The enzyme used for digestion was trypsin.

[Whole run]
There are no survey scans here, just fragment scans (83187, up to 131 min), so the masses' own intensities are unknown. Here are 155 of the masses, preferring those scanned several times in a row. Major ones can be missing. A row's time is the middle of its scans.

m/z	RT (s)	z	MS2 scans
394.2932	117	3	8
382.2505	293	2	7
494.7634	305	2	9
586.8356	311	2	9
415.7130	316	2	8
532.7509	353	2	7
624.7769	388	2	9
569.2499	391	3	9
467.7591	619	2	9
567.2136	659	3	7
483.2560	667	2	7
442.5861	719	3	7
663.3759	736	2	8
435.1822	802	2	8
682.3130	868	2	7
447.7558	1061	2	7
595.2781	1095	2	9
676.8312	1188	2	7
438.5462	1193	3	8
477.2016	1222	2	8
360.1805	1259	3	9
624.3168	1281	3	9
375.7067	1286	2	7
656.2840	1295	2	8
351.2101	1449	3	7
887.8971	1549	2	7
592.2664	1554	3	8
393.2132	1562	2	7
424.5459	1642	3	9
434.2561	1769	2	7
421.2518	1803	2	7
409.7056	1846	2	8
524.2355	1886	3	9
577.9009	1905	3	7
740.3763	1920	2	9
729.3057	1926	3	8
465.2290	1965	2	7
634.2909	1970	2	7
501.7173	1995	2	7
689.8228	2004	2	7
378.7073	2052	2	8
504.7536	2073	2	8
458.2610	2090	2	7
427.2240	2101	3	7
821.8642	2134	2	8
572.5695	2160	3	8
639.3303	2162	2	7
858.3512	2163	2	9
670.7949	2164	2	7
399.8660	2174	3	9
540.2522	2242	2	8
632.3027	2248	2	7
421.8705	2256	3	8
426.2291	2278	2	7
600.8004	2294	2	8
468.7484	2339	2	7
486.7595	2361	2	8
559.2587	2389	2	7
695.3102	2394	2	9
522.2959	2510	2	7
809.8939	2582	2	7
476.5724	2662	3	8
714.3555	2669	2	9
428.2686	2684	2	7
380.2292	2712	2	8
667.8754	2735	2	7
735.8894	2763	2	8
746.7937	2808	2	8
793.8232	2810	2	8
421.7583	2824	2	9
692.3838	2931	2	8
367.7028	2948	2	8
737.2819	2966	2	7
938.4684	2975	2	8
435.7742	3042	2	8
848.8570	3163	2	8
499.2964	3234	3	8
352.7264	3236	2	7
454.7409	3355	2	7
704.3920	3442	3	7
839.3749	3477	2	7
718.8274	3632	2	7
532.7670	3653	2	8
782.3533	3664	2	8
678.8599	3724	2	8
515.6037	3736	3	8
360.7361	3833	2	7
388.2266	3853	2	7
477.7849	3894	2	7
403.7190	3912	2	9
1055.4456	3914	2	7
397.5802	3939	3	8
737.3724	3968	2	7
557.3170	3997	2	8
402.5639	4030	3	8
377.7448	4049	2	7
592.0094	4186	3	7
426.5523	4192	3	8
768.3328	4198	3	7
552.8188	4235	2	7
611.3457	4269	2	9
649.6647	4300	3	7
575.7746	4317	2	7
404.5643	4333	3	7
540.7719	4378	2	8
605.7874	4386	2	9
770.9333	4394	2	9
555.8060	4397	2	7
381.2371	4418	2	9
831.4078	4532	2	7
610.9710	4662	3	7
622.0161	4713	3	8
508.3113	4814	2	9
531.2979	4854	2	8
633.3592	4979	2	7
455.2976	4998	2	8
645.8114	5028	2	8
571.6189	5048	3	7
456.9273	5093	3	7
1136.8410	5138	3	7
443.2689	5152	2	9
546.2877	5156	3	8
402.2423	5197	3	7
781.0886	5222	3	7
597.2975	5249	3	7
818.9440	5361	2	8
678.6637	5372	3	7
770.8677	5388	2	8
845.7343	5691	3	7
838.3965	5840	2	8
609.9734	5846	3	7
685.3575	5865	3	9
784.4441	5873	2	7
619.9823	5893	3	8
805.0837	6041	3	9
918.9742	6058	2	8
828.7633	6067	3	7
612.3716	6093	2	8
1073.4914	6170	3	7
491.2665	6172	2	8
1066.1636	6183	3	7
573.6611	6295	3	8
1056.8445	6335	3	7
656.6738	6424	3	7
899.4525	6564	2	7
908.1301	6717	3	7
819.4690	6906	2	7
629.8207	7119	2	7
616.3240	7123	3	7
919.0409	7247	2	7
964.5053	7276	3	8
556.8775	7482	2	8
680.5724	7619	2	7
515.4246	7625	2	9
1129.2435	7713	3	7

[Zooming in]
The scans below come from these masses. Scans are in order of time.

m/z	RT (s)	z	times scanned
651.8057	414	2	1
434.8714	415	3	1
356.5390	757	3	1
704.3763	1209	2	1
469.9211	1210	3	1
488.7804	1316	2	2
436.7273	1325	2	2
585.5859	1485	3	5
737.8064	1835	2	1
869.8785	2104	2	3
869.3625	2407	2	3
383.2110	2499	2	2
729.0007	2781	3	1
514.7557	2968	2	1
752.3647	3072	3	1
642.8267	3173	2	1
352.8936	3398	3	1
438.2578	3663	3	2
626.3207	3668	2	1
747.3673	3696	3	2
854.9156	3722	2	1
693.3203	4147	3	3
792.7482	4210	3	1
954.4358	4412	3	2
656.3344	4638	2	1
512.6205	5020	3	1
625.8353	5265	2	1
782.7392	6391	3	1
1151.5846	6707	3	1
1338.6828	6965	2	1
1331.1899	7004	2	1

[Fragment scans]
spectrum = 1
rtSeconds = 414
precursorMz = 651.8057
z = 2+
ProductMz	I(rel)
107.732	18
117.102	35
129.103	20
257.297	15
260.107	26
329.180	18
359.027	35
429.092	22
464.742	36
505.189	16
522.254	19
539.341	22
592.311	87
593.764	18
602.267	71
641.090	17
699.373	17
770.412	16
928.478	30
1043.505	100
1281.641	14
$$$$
Plausible peptides:
1. VC[+57.0215]DGTAC[+57.0215]HVRK - very strong
Peak assignments: y1-H2O 129.103, b2 260.107, y8++ 464.742, y9++ 522.254, y4 539.341, y10-NH3++ 593.764, y10++ 602.267, y5 699.373, y6 770.412, y8 928.478, y9 1043.505

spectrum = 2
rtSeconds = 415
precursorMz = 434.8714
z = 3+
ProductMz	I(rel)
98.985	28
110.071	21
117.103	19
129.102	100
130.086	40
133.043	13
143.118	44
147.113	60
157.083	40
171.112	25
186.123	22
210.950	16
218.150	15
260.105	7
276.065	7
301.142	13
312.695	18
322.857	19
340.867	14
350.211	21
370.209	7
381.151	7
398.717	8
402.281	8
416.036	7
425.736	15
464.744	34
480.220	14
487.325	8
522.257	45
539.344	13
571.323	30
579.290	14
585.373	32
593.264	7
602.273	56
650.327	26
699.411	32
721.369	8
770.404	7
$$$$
Same neutral mass as scan 1, at another charge and at about the same time. Shared peaks include scan 1's b2, y4, y6, y8++, y9++ and y10++.
Plausible peptides:
1. VC[+57.0215]DGTAC[+57.0215]HVRK - very strong
Peak assignments: immonium H 110.071, y1-H2O 129.102, y1-NH3 130.086, immonium C(cam) 133.043, y1 147.113, b2 260.105, y3 402.281, y8++ 464.744, y9++ 522.257, y4 539.344, y10-H2O++ 593.264, y10++ 602.273, y6 770.404

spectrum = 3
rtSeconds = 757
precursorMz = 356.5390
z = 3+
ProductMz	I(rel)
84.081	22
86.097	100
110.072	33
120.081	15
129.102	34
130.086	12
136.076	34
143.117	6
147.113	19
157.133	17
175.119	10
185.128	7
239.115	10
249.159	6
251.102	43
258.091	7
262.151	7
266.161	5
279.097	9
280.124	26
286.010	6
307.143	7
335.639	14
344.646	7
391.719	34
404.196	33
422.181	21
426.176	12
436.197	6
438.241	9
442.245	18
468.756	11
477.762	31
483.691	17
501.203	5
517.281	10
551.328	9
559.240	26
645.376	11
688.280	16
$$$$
Plausible peptides:
1. LATHKLPC[+57.0215]K - very strong
Peak assignments: immonium K-NH3 84.081, immonium L/I 86.097, immonium H 110.072, y1-H2O 129.102, y1-NH3 130.086, y1 147.113, a2 157.133, b2 185.128, internal TH 239.115, internal PC[+57.0215] 258.091, internal HK 266.161, y2 307.143, y6++ 391.719, y3 404.196, y7++ 442.245, y8-H2O++ 468.756, y8++ 477.762, y4 517.281, b5 551.328, y5 645.376

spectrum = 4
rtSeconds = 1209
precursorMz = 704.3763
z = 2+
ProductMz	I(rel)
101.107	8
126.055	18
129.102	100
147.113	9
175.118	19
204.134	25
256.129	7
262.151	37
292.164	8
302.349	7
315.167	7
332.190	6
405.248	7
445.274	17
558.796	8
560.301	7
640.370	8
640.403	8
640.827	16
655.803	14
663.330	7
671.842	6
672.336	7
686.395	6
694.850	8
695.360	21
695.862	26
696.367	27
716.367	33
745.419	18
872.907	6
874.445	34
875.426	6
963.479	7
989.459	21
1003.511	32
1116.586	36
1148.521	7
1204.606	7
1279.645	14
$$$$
Plausible peptides: unidentified

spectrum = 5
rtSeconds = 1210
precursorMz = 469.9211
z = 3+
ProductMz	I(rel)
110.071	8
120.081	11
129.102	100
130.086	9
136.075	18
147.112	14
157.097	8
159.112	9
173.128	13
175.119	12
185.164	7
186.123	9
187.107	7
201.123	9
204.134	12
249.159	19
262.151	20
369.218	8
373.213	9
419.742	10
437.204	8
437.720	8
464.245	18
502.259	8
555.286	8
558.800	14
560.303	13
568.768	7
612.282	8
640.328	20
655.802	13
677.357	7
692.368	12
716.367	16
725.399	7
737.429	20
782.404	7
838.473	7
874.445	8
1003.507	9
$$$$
Plausible peptides: no peptide assigned

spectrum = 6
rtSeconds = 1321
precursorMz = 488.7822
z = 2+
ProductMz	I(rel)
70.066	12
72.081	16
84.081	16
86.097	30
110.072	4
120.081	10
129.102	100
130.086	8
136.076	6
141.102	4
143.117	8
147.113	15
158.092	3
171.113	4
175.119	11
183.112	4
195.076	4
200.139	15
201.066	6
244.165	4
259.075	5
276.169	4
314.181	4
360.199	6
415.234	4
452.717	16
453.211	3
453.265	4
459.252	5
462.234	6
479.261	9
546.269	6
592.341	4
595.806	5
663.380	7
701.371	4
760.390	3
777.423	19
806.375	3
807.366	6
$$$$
Plausible peptides:
1. AKNAIANFK - very strong
Peak assignments: immonium K-NH3 84.081, immonium L/I 86.097, immonium F 120.081, y1-H2O 129.102, y1-NH3 130.086, y1 147.113, b2-NH3 183.112, b2 200.139, b6-H2O++ 276.169, b3 314.181, y8++ 453.265, y4-NH3 462.234, y4 479.261, y5 592.341, y6 663.380, y7-NH3 760.390, y7 777.423

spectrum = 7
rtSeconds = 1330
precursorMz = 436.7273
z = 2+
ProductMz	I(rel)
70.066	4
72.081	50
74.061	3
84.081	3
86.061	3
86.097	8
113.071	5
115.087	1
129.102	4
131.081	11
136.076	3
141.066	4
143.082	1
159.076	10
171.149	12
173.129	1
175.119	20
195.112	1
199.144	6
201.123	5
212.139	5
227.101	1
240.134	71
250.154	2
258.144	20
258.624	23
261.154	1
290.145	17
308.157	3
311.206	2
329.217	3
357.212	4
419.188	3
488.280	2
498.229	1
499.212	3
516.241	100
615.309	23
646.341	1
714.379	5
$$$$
Plausible peptides:
1. GTVVPEDR - very strong
Peak assignments: immonium P 70.066, immonium V 72.081, immonium T 74.061, a2 131.081, b2-H2O 141.066, b2 159.076, internal VV-CO 171.149, internal TV-CO 173.129, y1 175.119, internal VV 199.144, internal TV 201.123, internal PE 227.101, b3-H2O 240.134, b3 258.144, y4++ 258.624, y2 290.145, y5++ 308.157, a4 329.217, b4 357.212, y3 419.188, y4-H2O 498.229, y4-NH3 499.212, y4 516.241, y5 615.309, y6 714.379

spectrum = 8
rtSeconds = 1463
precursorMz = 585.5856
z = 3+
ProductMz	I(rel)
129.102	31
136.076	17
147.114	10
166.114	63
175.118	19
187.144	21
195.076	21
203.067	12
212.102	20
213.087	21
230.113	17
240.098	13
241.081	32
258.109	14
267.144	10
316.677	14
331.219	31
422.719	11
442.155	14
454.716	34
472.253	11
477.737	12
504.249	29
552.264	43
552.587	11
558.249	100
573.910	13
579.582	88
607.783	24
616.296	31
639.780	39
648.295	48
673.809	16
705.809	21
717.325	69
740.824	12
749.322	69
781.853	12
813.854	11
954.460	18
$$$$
Plausible peptides:
1. QESDQC[+57.0215]VM[+15.9949]EVSDRR - very strong
Peak assignments: y2++ 166.114, y1 175.118, internal SD 203.067, a2 230.113, b2-H2O 240.098, b2-NH3 241.081, b2 258.109, y4++ 267.144, y5++ 316.677, y2 331.219, y7-CH4SO++ 422.719, b4-H2O 442.155, y7++ 454.716, y8-CH4SO++ 472.253, y8++ 504.249, precursor-H2O+++ 579.582, y10-CH4SO++ 616.296, y10-NH3++ 639.780, y10++ 648.295, y11-CH4SO++ 673.809, y11++ 705.809, y12-CH4SO++ 717.325, y12++ 749.322, y13++ 813.854

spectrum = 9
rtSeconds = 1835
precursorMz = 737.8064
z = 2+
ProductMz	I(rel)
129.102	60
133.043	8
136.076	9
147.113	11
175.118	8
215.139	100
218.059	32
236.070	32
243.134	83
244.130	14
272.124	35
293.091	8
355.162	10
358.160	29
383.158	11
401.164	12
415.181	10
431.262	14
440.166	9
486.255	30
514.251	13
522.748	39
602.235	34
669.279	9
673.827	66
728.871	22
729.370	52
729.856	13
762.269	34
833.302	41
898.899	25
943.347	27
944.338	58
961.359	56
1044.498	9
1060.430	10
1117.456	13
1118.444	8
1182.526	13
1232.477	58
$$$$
Plausible peptides:
1. LEDGVQAC[+57.0215]HATGC[+57.0215]G - very strong
Peak assignments: immonium C(cam) 133.043, a2 215.139, y2-H2O 218.059, y2 236.070, b2 243.134, internal DGV 272.124, y3 293.091, b3 358.160, internal EDGV 401.164, b4 415.181, a5 486.255, b5 514.251, y6 602.235, y7 762.269, y8 833.302, y9-H2O 943.347, y9-NH3 944.338, y9 961.359, y10 1060.430, y11 1117.456, b11 1182.526, y12 1232.477

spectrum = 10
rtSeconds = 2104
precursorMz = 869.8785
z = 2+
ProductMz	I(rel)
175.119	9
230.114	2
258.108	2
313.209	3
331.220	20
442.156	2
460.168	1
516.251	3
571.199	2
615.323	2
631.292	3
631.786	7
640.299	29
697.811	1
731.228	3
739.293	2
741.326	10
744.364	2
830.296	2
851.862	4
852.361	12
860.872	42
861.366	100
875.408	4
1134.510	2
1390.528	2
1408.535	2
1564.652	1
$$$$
Compared with scan 8, this peptide measures about 15.99 Da lighter. The peaks in common include that scan's b2, y1 and y2. Moved by the same mass, divided by the ion's charge: scan 8's y10++ to 640.299, y11++ to 697.811, y12++ to 741.326.
Plausible peptides:
1. QESDQC[+57.0215]VMEVSDRR - strong
Peak assignments: y1 175.119, a2 230.114, b2 258.108, y2-H2O 313.209, y2 331.220, b4-H2O 442.156, b4 460.168, y4-NH3 516.251, b5-NH3 571.199, y5-NH3 615.323, y10-H2O++ 631.292, y10-NH3++ 631.786, y10++ 640.299, y11++ 697.811, b6-NH3 731.228, y12++ 741.326, y6-NH3 744.364, b7-NH3 830.296, precursor-H2O++ 860.872, precursor-NH3++ 861.366, y7-NH3 875.408, y9-NH3 1134.510, b12-H2O 1390.528, b12 1408.535

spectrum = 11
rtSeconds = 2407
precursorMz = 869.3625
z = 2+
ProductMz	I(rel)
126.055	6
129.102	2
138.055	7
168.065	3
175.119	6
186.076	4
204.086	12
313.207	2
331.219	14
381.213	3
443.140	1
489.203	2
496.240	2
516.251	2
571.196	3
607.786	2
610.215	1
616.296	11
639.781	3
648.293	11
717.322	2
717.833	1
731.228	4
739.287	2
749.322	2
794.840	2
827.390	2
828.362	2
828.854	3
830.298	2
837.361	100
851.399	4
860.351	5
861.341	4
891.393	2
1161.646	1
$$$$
Compared with scan 8, this peptide measures about 17.02 Da lighter. Shared peaks include scan 8's y1, y2, y10++ and y12++.
Plausible peptides:
1. [-17.0265]-QESDQC[+57.0215]VM[+15.9949]EVSDRR - very strong
Peak assignments: y1 175.119, y2-H2O 313.207, y2 331.219, b4 443.140, y4-NH3 516.251, b5 571.196, y10-CH4SO++ 616.296, y10-NH3++ 639.781, y10++ 648.293, y12-CH4SO++ 717.322, b6 731.228, y12++ 749.322, b7 830.298, precursor-CH4SO++ 837.361, precursor-H2O++ 860.351, y7-NH3 891.393

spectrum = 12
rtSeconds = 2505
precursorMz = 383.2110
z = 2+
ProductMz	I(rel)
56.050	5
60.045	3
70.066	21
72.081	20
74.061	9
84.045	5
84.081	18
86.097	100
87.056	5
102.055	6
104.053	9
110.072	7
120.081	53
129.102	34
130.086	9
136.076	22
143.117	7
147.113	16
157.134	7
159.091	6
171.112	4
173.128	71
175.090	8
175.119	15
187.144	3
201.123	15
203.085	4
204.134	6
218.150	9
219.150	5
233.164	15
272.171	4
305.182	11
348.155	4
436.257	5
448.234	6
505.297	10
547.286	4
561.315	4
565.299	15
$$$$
Plausible peptides:
1. SLEAFAK - strong
Peak assignments: a1 60.045, immonium E-H2O 84.045, immonium K-NH3 84.081, immonium L/I 86.097, immonium E 102.055, immonium F 120.081, y1-H2O 129.102, y1-NH3 130.086, y1 147.113, a2 173.128, b2 201.123, y2 218.150, internal EAF 348.155, y4 436.257, y5-H2O 547.286, y5 565.299

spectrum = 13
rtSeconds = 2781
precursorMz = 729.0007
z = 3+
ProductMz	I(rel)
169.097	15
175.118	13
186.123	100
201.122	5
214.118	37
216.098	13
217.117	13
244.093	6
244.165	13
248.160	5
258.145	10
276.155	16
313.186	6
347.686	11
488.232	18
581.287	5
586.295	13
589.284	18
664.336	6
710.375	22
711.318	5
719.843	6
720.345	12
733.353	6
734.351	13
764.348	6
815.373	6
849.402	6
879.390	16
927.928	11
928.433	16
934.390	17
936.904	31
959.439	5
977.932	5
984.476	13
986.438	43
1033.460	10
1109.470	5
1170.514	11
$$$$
Plausible peptides:
1. NVVDETTGQAHVTEDTPDEK - very strong
Peak assignments: a2 186.123, internal VT 201.122, b2 214.118, y2-H2O 258.145, y2 276.155, b3 313.186, y4 488.232, y5 589.284, y14++ 764.348, y16++ 879.390, y8 934.390, y17++ 936.904, y18-NH3++ 977.932, y18++ 986.438, y9 1033.460, y10 1170.514

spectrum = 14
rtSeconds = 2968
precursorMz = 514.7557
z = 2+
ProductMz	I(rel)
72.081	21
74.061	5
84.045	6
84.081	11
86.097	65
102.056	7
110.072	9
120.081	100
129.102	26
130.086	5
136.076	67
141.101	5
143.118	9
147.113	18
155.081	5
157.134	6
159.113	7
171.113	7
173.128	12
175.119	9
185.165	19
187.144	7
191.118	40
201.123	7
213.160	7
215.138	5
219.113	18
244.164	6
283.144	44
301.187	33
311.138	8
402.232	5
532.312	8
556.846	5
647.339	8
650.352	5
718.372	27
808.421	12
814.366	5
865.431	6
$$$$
Plausible peptides:
1. YFADASNLK - very strong
Peak assignments: immonium K-NH3 84.081, immonium L/I 86.097, immonium F 120.081, y1-H2O 129.102, y1-NH3 130.086, immonium Y 136.076, y1 147.113, internal FA-CO 191.118, internal FA 219.113, a2 283.144, b2 311.138, y5 532.312, y6 647.339, y7 718.372, y8 865.431

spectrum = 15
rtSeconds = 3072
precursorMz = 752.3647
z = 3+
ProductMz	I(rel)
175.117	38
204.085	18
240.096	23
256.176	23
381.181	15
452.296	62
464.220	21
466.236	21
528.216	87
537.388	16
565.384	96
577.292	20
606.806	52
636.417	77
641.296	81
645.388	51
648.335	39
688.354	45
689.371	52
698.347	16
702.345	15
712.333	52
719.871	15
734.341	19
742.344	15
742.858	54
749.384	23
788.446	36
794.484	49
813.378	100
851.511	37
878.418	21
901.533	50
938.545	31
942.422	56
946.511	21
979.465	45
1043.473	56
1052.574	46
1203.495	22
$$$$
Plausible peptides:
1. RVPVIAGTGSNC[+57.0215]TETAIM[+15.9949]M[+15.9949]SK - very strong
Peak assignments: b2 256.176, y3 381.181, b4 452.296, y4 528.216, a5 537.388, b5 565.384, b12++ 606.806, b6 636.417, y5 641.296, b13-H2O++ 648.335, y6 712.333, y7-CH4SO 749.384, b8 794.484, y7 813.378, b9 851.511, b10 938.545, y8 942.422, y9-CH4SO 979.465, y9 1043.473, b11 1052.574, y10 1203.495

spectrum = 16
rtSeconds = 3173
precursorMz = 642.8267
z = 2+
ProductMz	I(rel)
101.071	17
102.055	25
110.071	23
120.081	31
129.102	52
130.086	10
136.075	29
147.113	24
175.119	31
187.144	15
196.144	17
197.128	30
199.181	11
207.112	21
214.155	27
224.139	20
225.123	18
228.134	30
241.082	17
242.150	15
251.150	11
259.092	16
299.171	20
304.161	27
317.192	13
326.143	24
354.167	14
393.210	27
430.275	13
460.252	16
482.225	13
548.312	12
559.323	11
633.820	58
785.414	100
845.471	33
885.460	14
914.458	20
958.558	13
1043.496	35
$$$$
Plausible peptides:
1. QLEEPEEIAAR - very strong
Peak assignments: a1 101.071, immonium E 102.055, y1 175.119, a2 214.155, b2-H2O 224.139, b2-NH3 225.123, internal EE-H2O 241.082, b2 242.150, internal EE 259.092, y3 317.192, b3-NH3 354.167, y7++ 393.210, y4 430.275, b4-H2O 482.225, y5 559.323, precursor-H2O++ 633.820, y7 785.414, y8 914.458, y9 1043.496

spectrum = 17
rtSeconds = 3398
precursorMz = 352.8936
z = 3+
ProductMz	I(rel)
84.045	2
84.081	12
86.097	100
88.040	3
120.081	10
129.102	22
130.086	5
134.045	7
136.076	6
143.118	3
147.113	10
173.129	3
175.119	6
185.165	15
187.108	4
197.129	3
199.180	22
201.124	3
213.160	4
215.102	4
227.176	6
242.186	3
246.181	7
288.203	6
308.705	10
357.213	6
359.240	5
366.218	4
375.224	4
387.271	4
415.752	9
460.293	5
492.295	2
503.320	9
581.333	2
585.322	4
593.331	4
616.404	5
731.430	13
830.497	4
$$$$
Plausible peptides:
1. LIVDIKEVK - very strong
Peak assignments: immonium E-H2O 84.045, immonium K-NH3 84.081, immonium L/I 86.097, immonium D 88.040, y1-H2O 129.102, y1-NH3 130.086, y1 147.113, internal IV-CO 185.165, internal VD-CO 187.108, a2 199.180, internal IV 213.160, internal VD 215.102, b2 227.176, internal IK 242.186, y2 246.181, y5++ 308.705, y3-H2O 357.213, y6++ 366.218, y3 375.224, y7++ 415.752, y4 503.320, y5 616.404, y6 731.430, y7 830.497

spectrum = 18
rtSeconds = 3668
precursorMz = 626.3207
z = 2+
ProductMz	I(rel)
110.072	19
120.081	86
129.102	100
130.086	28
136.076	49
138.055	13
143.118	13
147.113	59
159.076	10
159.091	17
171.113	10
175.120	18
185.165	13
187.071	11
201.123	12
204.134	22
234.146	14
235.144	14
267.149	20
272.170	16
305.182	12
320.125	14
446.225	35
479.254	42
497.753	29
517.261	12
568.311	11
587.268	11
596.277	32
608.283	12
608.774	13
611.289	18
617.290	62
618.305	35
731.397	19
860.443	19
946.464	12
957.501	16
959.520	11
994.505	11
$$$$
Plausible peptides:
1. DAEIRDVFTGK via the M+1 peak - very strong
Peak assignments: immonium F 120.081, y1-H2O 129.102, y1-NH3 130.086, y1 147.113, a2 159.076, b2 187.071, y2 204.134, y3 305.182, y10++ 568.311, b8 946.464

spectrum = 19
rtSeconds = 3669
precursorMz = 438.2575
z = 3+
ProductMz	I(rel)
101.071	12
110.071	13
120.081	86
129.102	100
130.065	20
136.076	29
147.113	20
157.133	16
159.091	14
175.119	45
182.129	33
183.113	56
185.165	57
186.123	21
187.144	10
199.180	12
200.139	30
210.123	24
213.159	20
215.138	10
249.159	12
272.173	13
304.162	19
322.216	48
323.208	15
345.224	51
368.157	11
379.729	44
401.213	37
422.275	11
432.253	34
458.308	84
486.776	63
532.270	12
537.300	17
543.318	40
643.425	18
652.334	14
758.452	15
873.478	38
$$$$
Plausible peptides:
1. QVLVDDGKLGLR - very strong
Peak assignments: a1 101.071, y1 175.119, internal VL-CO 185.165, internal GK 186.123, a2 200.139, b2-H2O 210.123, internal VL 213.159, y6++ 322.216, b3-H2O 323.208, y3 345.224, y7++ 379.729, b4-H2O 422.275, precursor-H2O+++ 432.253, y4 458.308, y9++ 486.776, b5-H2O 537.300, y10++ 543.318, y6 643.425, b6-H2O 652.334, y7 758.452, y8 873.478

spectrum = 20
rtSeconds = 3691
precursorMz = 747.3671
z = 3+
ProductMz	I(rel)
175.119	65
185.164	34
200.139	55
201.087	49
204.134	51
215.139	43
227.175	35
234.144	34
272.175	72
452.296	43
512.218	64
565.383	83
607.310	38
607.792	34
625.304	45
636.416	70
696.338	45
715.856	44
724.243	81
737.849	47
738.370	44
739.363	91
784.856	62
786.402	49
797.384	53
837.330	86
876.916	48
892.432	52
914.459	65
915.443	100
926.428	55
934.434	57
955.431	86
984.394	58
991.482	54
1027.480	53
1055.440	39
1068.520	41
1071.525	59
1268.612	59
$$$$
Plausible peptides:
1. RVPVIAGTGSNC[+57.0215]TETAIMM[+15.9949]SK via the M+1 peak - moderate
2. RVPVIAGTGSNC[+57.0215]TETAIM[+15.9949]MSK via the M+1 peak - very weak
3. RVPVIAGTGSN[+0.9840]C[+57.0215]TETAIMM[+15.9949]SK - very weak
Peak assignments (top candidate): y2 234.144, b4 452.296, y4 512.218, b5 565.383, y5 625.304, b6 636.416, y6 696.338, y7 797.384, y8 926.428, y9 1027.480

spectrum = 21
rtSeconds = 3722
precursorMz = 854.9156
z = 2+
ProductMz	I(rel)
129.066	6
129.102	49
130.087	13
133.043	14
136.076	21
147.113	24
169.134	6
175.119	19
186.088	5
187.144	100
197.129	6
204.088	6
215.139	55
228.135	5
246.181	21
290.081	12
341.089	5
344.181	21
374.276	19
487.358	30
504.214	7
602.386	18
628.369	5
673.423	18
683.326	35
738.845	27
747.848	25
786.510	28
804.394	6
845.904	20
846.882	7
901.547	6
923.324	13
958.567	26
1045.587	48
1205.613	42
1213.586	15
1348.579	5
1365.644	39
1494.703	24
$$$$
Plausible peptides:
1. TLEC[+57.0215]C[+57.0215]SGDLADLKVK - very strong
Peak assignments: y1-H2O 129.102, y1-NH3 130.087, immonium C(cam) 133.043, y1 147.113, a2 187.144, b2-H2O 197.129, b2 215.139, y2 246.181, internal EC[+57.0215] 290.081, b3 344.181, y3 374.276, y4 487.358, b4 504.214, y5 602.386, y6 673.423, y12++ 683.326, y13-H2O++ 738.845, y13++ 747.848, y7 786.510, y14++ 804.394, precursor-H2O++ 845.904, y8 901.547, b8 923.324, y9 958.567, y10 1045.587, y11 1205.613, y12 1365.644, y13 1494.703

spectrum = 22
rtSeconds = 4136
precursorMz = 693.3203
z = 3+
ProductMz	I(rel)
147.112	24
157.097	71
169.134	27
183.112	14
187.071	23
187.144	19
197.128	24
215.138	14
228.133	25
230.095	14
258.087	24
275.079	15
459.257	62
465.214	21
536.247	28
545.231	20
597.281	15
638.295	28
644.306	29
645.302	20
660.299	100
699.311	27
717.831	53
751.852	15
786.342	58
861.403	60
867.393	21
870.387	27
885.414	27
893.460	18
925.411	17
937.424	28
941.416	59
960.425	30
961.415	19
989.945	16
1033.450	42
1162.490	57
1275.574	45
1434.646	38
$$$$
Plausible peptides:
1. GVADAC[+57.0215]NLLEYC[+57.0215]NHPGGTK via the M+2 peak - very strong
Peak assignments: y1 147.112, b2 157.097, b3 228.133, y5 459.257, y11++ 638.295, y13++ 751.852, y15++ 867.393, y8 870.387, y17++ 960.425, y9 1033.450, y10 1162.490, y11 1275.574

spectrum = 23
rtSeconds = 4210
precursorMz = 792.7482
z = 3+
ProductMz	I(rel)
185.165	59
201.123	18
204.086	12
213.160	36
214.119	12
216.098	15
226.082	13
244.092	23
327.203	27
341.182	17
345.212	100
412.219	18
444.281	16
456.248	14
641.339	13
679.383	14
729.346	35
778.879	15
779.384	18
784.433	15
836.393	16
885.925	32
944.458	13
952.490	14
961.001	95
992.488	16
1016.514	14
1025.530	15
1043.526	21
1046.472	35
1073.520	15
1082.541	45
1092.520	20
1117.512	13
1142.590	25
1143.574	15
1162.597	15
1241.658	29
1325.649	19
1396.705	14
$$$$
Plausible peptides:
1. IVNEPTAAALAYGLDKTDKEEK - strong
Peak assignments: a2 185.165, b2 213.160, internal VN 214.119, internal NE-CO 216.098, internal NE-H2O 226.082, internal NE 244.092, b3 327.203, internal PTAA 341.182, internal PTAAA 412.219, b4 456.248, b8-NH3 779.384, y18-NH3++ 952.490, y18++ 961.001, y8 992.488, y19-H2O++ 1016.514, y19++ 1025.530, y20-H2O++ 1073.520, y20++ 1082.541, y10 1162.597, y11 1325.649, y12 1396.705

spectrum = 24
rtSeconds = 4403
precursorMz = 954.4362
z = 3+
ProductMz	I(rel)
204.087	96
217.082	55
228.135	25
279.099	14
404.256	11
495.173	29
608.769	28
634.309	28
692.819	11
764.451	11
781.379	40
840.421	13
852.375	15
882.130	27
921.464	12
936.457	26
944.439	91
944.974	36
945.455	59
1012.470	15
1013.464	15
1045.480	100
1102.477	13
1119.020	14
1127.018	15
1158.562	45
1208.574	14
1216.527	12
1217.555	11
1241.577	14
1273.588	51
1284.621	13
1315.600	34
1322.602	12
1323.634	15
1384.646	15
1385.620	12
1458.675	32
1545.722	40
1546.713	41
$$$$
Plausible peptides:
1. TDYDLTQHQNVSGQDLTYFDDEKK via the M+1 peak - very strong
Peak assignments: b2 217.082, internal DY 279.099, y3 404.256, b4 495.173, b10++ 608.769, y5 634.309, b12-H2O++ 692.819, y6 781.379, y7 944.439, y17++ 1012.470, y8 1045.480, b9 1102.477, y19++ 1127.018, y9 1158.562, b10 1216.527, y10 1273.588, b11 1315.600, y22++ 1322.602, y11-NH3 1384.646, b12-NH3 1385.620, y12 1458.675, y13 1545.722, y13 isotope 1546.713

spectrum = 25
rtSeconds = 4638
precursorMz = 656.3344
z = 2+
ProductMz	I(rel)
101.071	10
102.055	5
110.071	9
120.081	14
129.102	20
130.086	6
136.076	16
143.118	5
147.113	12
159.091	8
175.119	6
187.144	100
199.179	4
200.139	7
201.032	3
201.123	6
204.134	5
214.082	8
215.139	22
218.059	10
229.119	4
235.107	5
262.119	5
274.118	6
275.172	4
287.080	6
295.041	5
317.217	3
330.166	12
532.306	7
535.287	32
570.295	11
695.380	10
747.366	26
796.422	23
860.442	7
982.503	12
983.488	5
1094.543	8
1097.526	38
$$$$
Plausible peptides:
1. TIDWTYSQGIK - very strong
Peak assignments: immonium Q 101.071, y1-H2O 129.102, y1-NH3 130.086, immonium Y 136.076, y1 147.113, immonium W 159.091, a2 187.144, internal ID-CO 201.123, b2 215.139, internal ID 229.119, y3 317.217, b3 330.166, y5 532.306, y6 695.380, y7 796.422, y8 982.503, y9 1097.526

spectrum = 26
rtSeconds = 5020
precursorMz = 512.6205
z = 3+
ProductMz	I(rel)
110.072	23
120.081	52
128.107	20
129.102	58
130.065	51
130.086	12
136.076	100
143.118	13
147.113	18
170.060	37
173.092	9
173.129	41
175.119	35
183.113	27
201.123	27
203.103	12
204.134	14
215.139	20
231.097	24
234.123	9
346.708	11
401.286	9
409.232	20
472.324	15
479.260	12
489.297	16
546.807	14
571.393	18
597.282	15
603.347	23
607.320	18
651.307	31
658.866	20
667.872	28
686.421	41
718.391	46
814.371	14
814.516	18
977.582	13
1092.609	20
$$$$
Plausible peptides:
1. VTEIDYKDVALLR via the M+1 peak - very strong
Peak assignments: immonium Y 136.076, a2 173.129, y1 175.119, b2-H2O 183.113, b2 201.123, internal TE-CO 203.103, internal TE 231.097, y3 401.286, y4 472.324, y8++ 489.297, y9++ 546.807, y5 571.393, y10++ 603.347, y11-H2O++ 658.866, y11++ 667.872, y6 686.421, y12++ 718.391, y7 814.516, y8 977.582, y9 1092.609

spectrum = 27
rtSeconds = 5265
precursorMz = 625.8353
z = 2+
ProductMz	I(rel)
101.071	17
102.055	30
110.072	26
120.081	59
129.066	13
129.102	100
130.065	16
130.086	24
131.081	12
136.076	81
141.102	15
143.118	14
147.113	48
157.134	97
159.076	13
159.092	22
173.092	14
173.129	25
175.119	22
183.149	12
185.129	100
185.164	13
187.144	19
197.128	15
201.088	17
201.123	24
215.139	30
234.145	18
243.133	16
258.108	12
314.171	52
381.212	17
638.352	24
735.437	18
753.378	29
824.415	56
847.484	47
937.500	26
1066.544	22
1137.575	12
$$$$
Plausible peptides:
1. LAELADSGLFSK - very strong
Peak assignments: immonium E 102.055, immonium F 120.081, y1-H2O 129.102, y1-NH3 130.086, y1 147.113, a2 157.134, internal AE-CO 173.092, b2 185.129, internal AE 201.088, internal EL-CO 215.139, y2 234.145, internal EL 243.133, b3 314.171, y3 381.212, y6 638.352, y7 753.378, y8 824.415, y9 937.500, y10 1066.544, y11 1137.575

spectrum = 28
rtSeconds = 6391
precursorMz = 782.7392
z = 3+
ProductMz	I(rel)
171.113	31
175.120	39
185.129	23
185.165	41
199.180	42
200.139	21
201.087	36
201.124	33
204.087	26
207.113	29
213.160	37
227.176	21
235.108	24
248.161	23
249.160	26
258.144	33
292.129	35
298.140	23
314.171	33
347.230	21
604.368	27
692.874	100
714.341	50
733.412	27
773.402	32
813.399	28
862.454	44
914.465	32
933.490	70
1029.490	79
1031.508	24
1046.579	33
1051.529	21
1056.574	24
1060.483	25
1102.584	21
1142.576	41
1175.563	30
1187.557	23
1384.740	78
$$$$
Plausible peptides:
1. LAEDVVDASTGEILAEEGTVVTK - very strong
Peak assignments: b2 185.129, y2 248.161, internal GTV 258.144, b3 314.171, y3 347.230, y6 604.368, y7 733.412, b8 813.399, y8 862.454, y9 933.490, y10 1046.579, b12 1187.557

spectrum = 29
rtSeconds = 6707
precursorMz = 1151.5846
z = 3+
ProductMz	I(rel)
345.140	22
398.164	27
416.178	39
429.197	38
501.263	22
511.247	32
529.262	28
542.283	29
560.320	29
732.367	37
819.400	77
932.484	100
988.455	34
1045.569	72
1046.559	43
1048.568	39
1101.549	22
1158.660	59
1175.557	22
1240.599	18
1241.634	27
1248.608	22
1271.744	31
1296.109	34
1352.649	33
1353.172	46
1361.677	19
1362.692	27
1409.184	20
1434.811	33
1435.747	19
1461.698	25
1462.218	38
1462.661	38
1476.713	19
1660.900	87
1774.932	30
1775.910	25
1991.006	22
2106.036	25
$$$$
Plausible peptides:
1. GTADAISQNIDFIDSQN[+0.9840]PEYLLILSGDHIYK via the M+1 peak - weak
2. GTADAISQNIDFIDSQ[+0.9840]NPEYLLILSGDHIYK via the M+1 peak - very weak
3. GTADAISQNIDFIDSQNPEYLLILSGDHIYK via the M+2 peak - very weak
The extra dalton could be deamidation or an isotope peak.
Peak assignments (top candidate): b4 345.140, b5-H2O 398.164, b5 416.178, b6-H2O 511.247, b6 529.262, y4 560.320, y6 732.367, y7 819.400, y8 932.484, y9 1045.569, y19-NH3++ 1101.549, y10 1158.660, y11 1271.744, y12 1434.811, b14 1461.698, y25++ 1462.218, y14 1660.900, y15 1775.910, y17 1991.006, y18 2106.036

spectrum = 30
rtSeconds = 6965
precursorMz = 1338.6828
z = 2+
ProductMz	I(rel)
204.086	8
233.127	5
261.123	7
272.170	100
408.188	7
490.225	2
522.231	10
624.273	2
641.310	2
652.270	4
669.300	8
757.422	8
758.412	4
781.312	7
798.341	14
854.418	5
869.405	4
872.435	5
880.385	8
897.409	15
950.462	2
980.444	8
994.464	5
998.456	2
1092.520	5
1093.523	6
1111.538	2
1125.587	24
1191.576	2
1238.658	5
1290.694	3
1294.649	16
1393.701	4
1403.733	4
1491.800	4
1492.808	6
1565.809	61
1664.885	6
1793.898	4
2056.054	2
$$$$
Plausible peptides: no confident match

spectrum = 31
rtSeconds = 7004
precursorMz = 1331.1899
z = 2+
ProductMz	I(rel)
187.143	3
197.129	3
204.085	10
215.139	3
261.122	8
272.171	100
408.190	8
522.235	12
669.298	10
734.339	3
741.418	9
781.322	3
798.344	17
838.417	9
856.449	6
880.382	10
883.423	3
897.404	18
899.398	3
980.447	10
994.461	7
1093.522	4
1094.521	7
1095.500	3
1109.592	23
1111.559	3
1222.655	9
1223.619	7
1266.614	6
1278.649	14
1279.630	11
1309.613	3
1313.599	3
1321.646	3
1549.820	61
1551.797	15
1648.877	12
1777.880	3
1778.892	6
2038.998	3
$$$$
Plausible peptides:
1. TIPYFNFEVPTELPGVDAGILDPR via the M+1 peak - strong
Peak assignments: a2 187.143, b2-H2O 197.129, b2 215.139, internal PY 261.122, y2 272.171, internal PYF 408.190, internal PYFN 522.235, internal PYFNF 669.298, y7 741.418, internal PYFNFE 798.344, y8 856.449, b7 883.423, b8-H2O 994.461, b9-H2O 1093.522, b9-NH3 1094.521, y11 1109.592, b9 1111.559, y12 1222.655, y22++ 1223.619, y15 1549.820, b13 1551.797, y16 1648.877

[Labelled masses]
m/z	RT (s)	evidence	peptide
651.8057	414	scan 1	VC[+57.0215]DGTAC[+57.0215]HVRK
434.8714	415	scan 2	VC[+57.0215]DGTAC[+57.0215]HVRK
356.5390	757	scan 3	LATHKLPC[+57.0215]K
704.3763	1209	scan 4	unknown
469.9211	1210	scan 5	unknown
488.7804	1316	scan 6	AKNAIANFK
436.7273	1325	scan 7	GTVVPEDR
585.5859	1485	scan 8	QESDQC[+57.0215]VM[+15.9949]EVSDRR
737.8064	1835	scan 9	LEDGVQAC[+57.0215]HATGC[+57.0215]G
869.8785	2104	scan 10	QESDQC[+57.0215]VMEVSDRR
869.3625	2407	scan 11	[-17.0265]-QESDQC[+57.0215]VM[+15.9949]EVSDRR
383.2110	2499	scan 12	SLEAFAK
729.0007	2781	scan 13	NVVDETTGQAHVTEDTPDEK
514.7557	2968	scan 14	YFADASNLK
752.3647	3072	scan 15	RVPVIAGTGSNC[+57.0215]TETAIM[+15.9949]M[+15.9949]SK
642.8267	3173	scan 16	QLEEPEEIAAR
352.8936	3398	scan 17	LIVDIKEVK
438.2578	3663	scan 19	QVLVDDGKLGLR
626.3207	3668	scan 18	DAEIRDVFTGK via the M+1 peak
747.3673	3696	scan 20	RVPVIAGTGSNC[+57.0215]TETAIMM[+15.9949]SK via the M+1 peak (modification uncertain)
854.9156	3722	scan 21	TLEC[+57.0215]C[+57.0215]SGDLADLKVK
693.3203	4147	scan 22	GVADAC[+57.0215]NLLEYC[+57.0215]NHPGGTK via the M+2 peak
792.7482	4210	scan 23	IVNEPTAAALAYGLDKTDKEEK
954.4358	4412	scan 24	TDYDLTQHQNVSGQDLTYFDDEKK via the M+1 peak
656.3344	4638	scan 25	TIDWTYSQGIK
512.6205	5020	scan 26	VTEIDYKDVALLR via the M+1 peak
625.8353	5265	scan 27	LAELADSGLFSK
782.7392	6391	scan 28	LAEDVVDASTGEILAEEGTVVTK
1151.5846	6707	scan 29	GTADAISQNIDFIDSQN[+0.9840]PEYLLILSGDHIYK via the M+1 peak (uncertain)
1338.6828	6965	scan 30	unknown
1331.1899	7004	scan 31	TIPYFNFEVPTELPGVDAGILDPR via the M+1 peak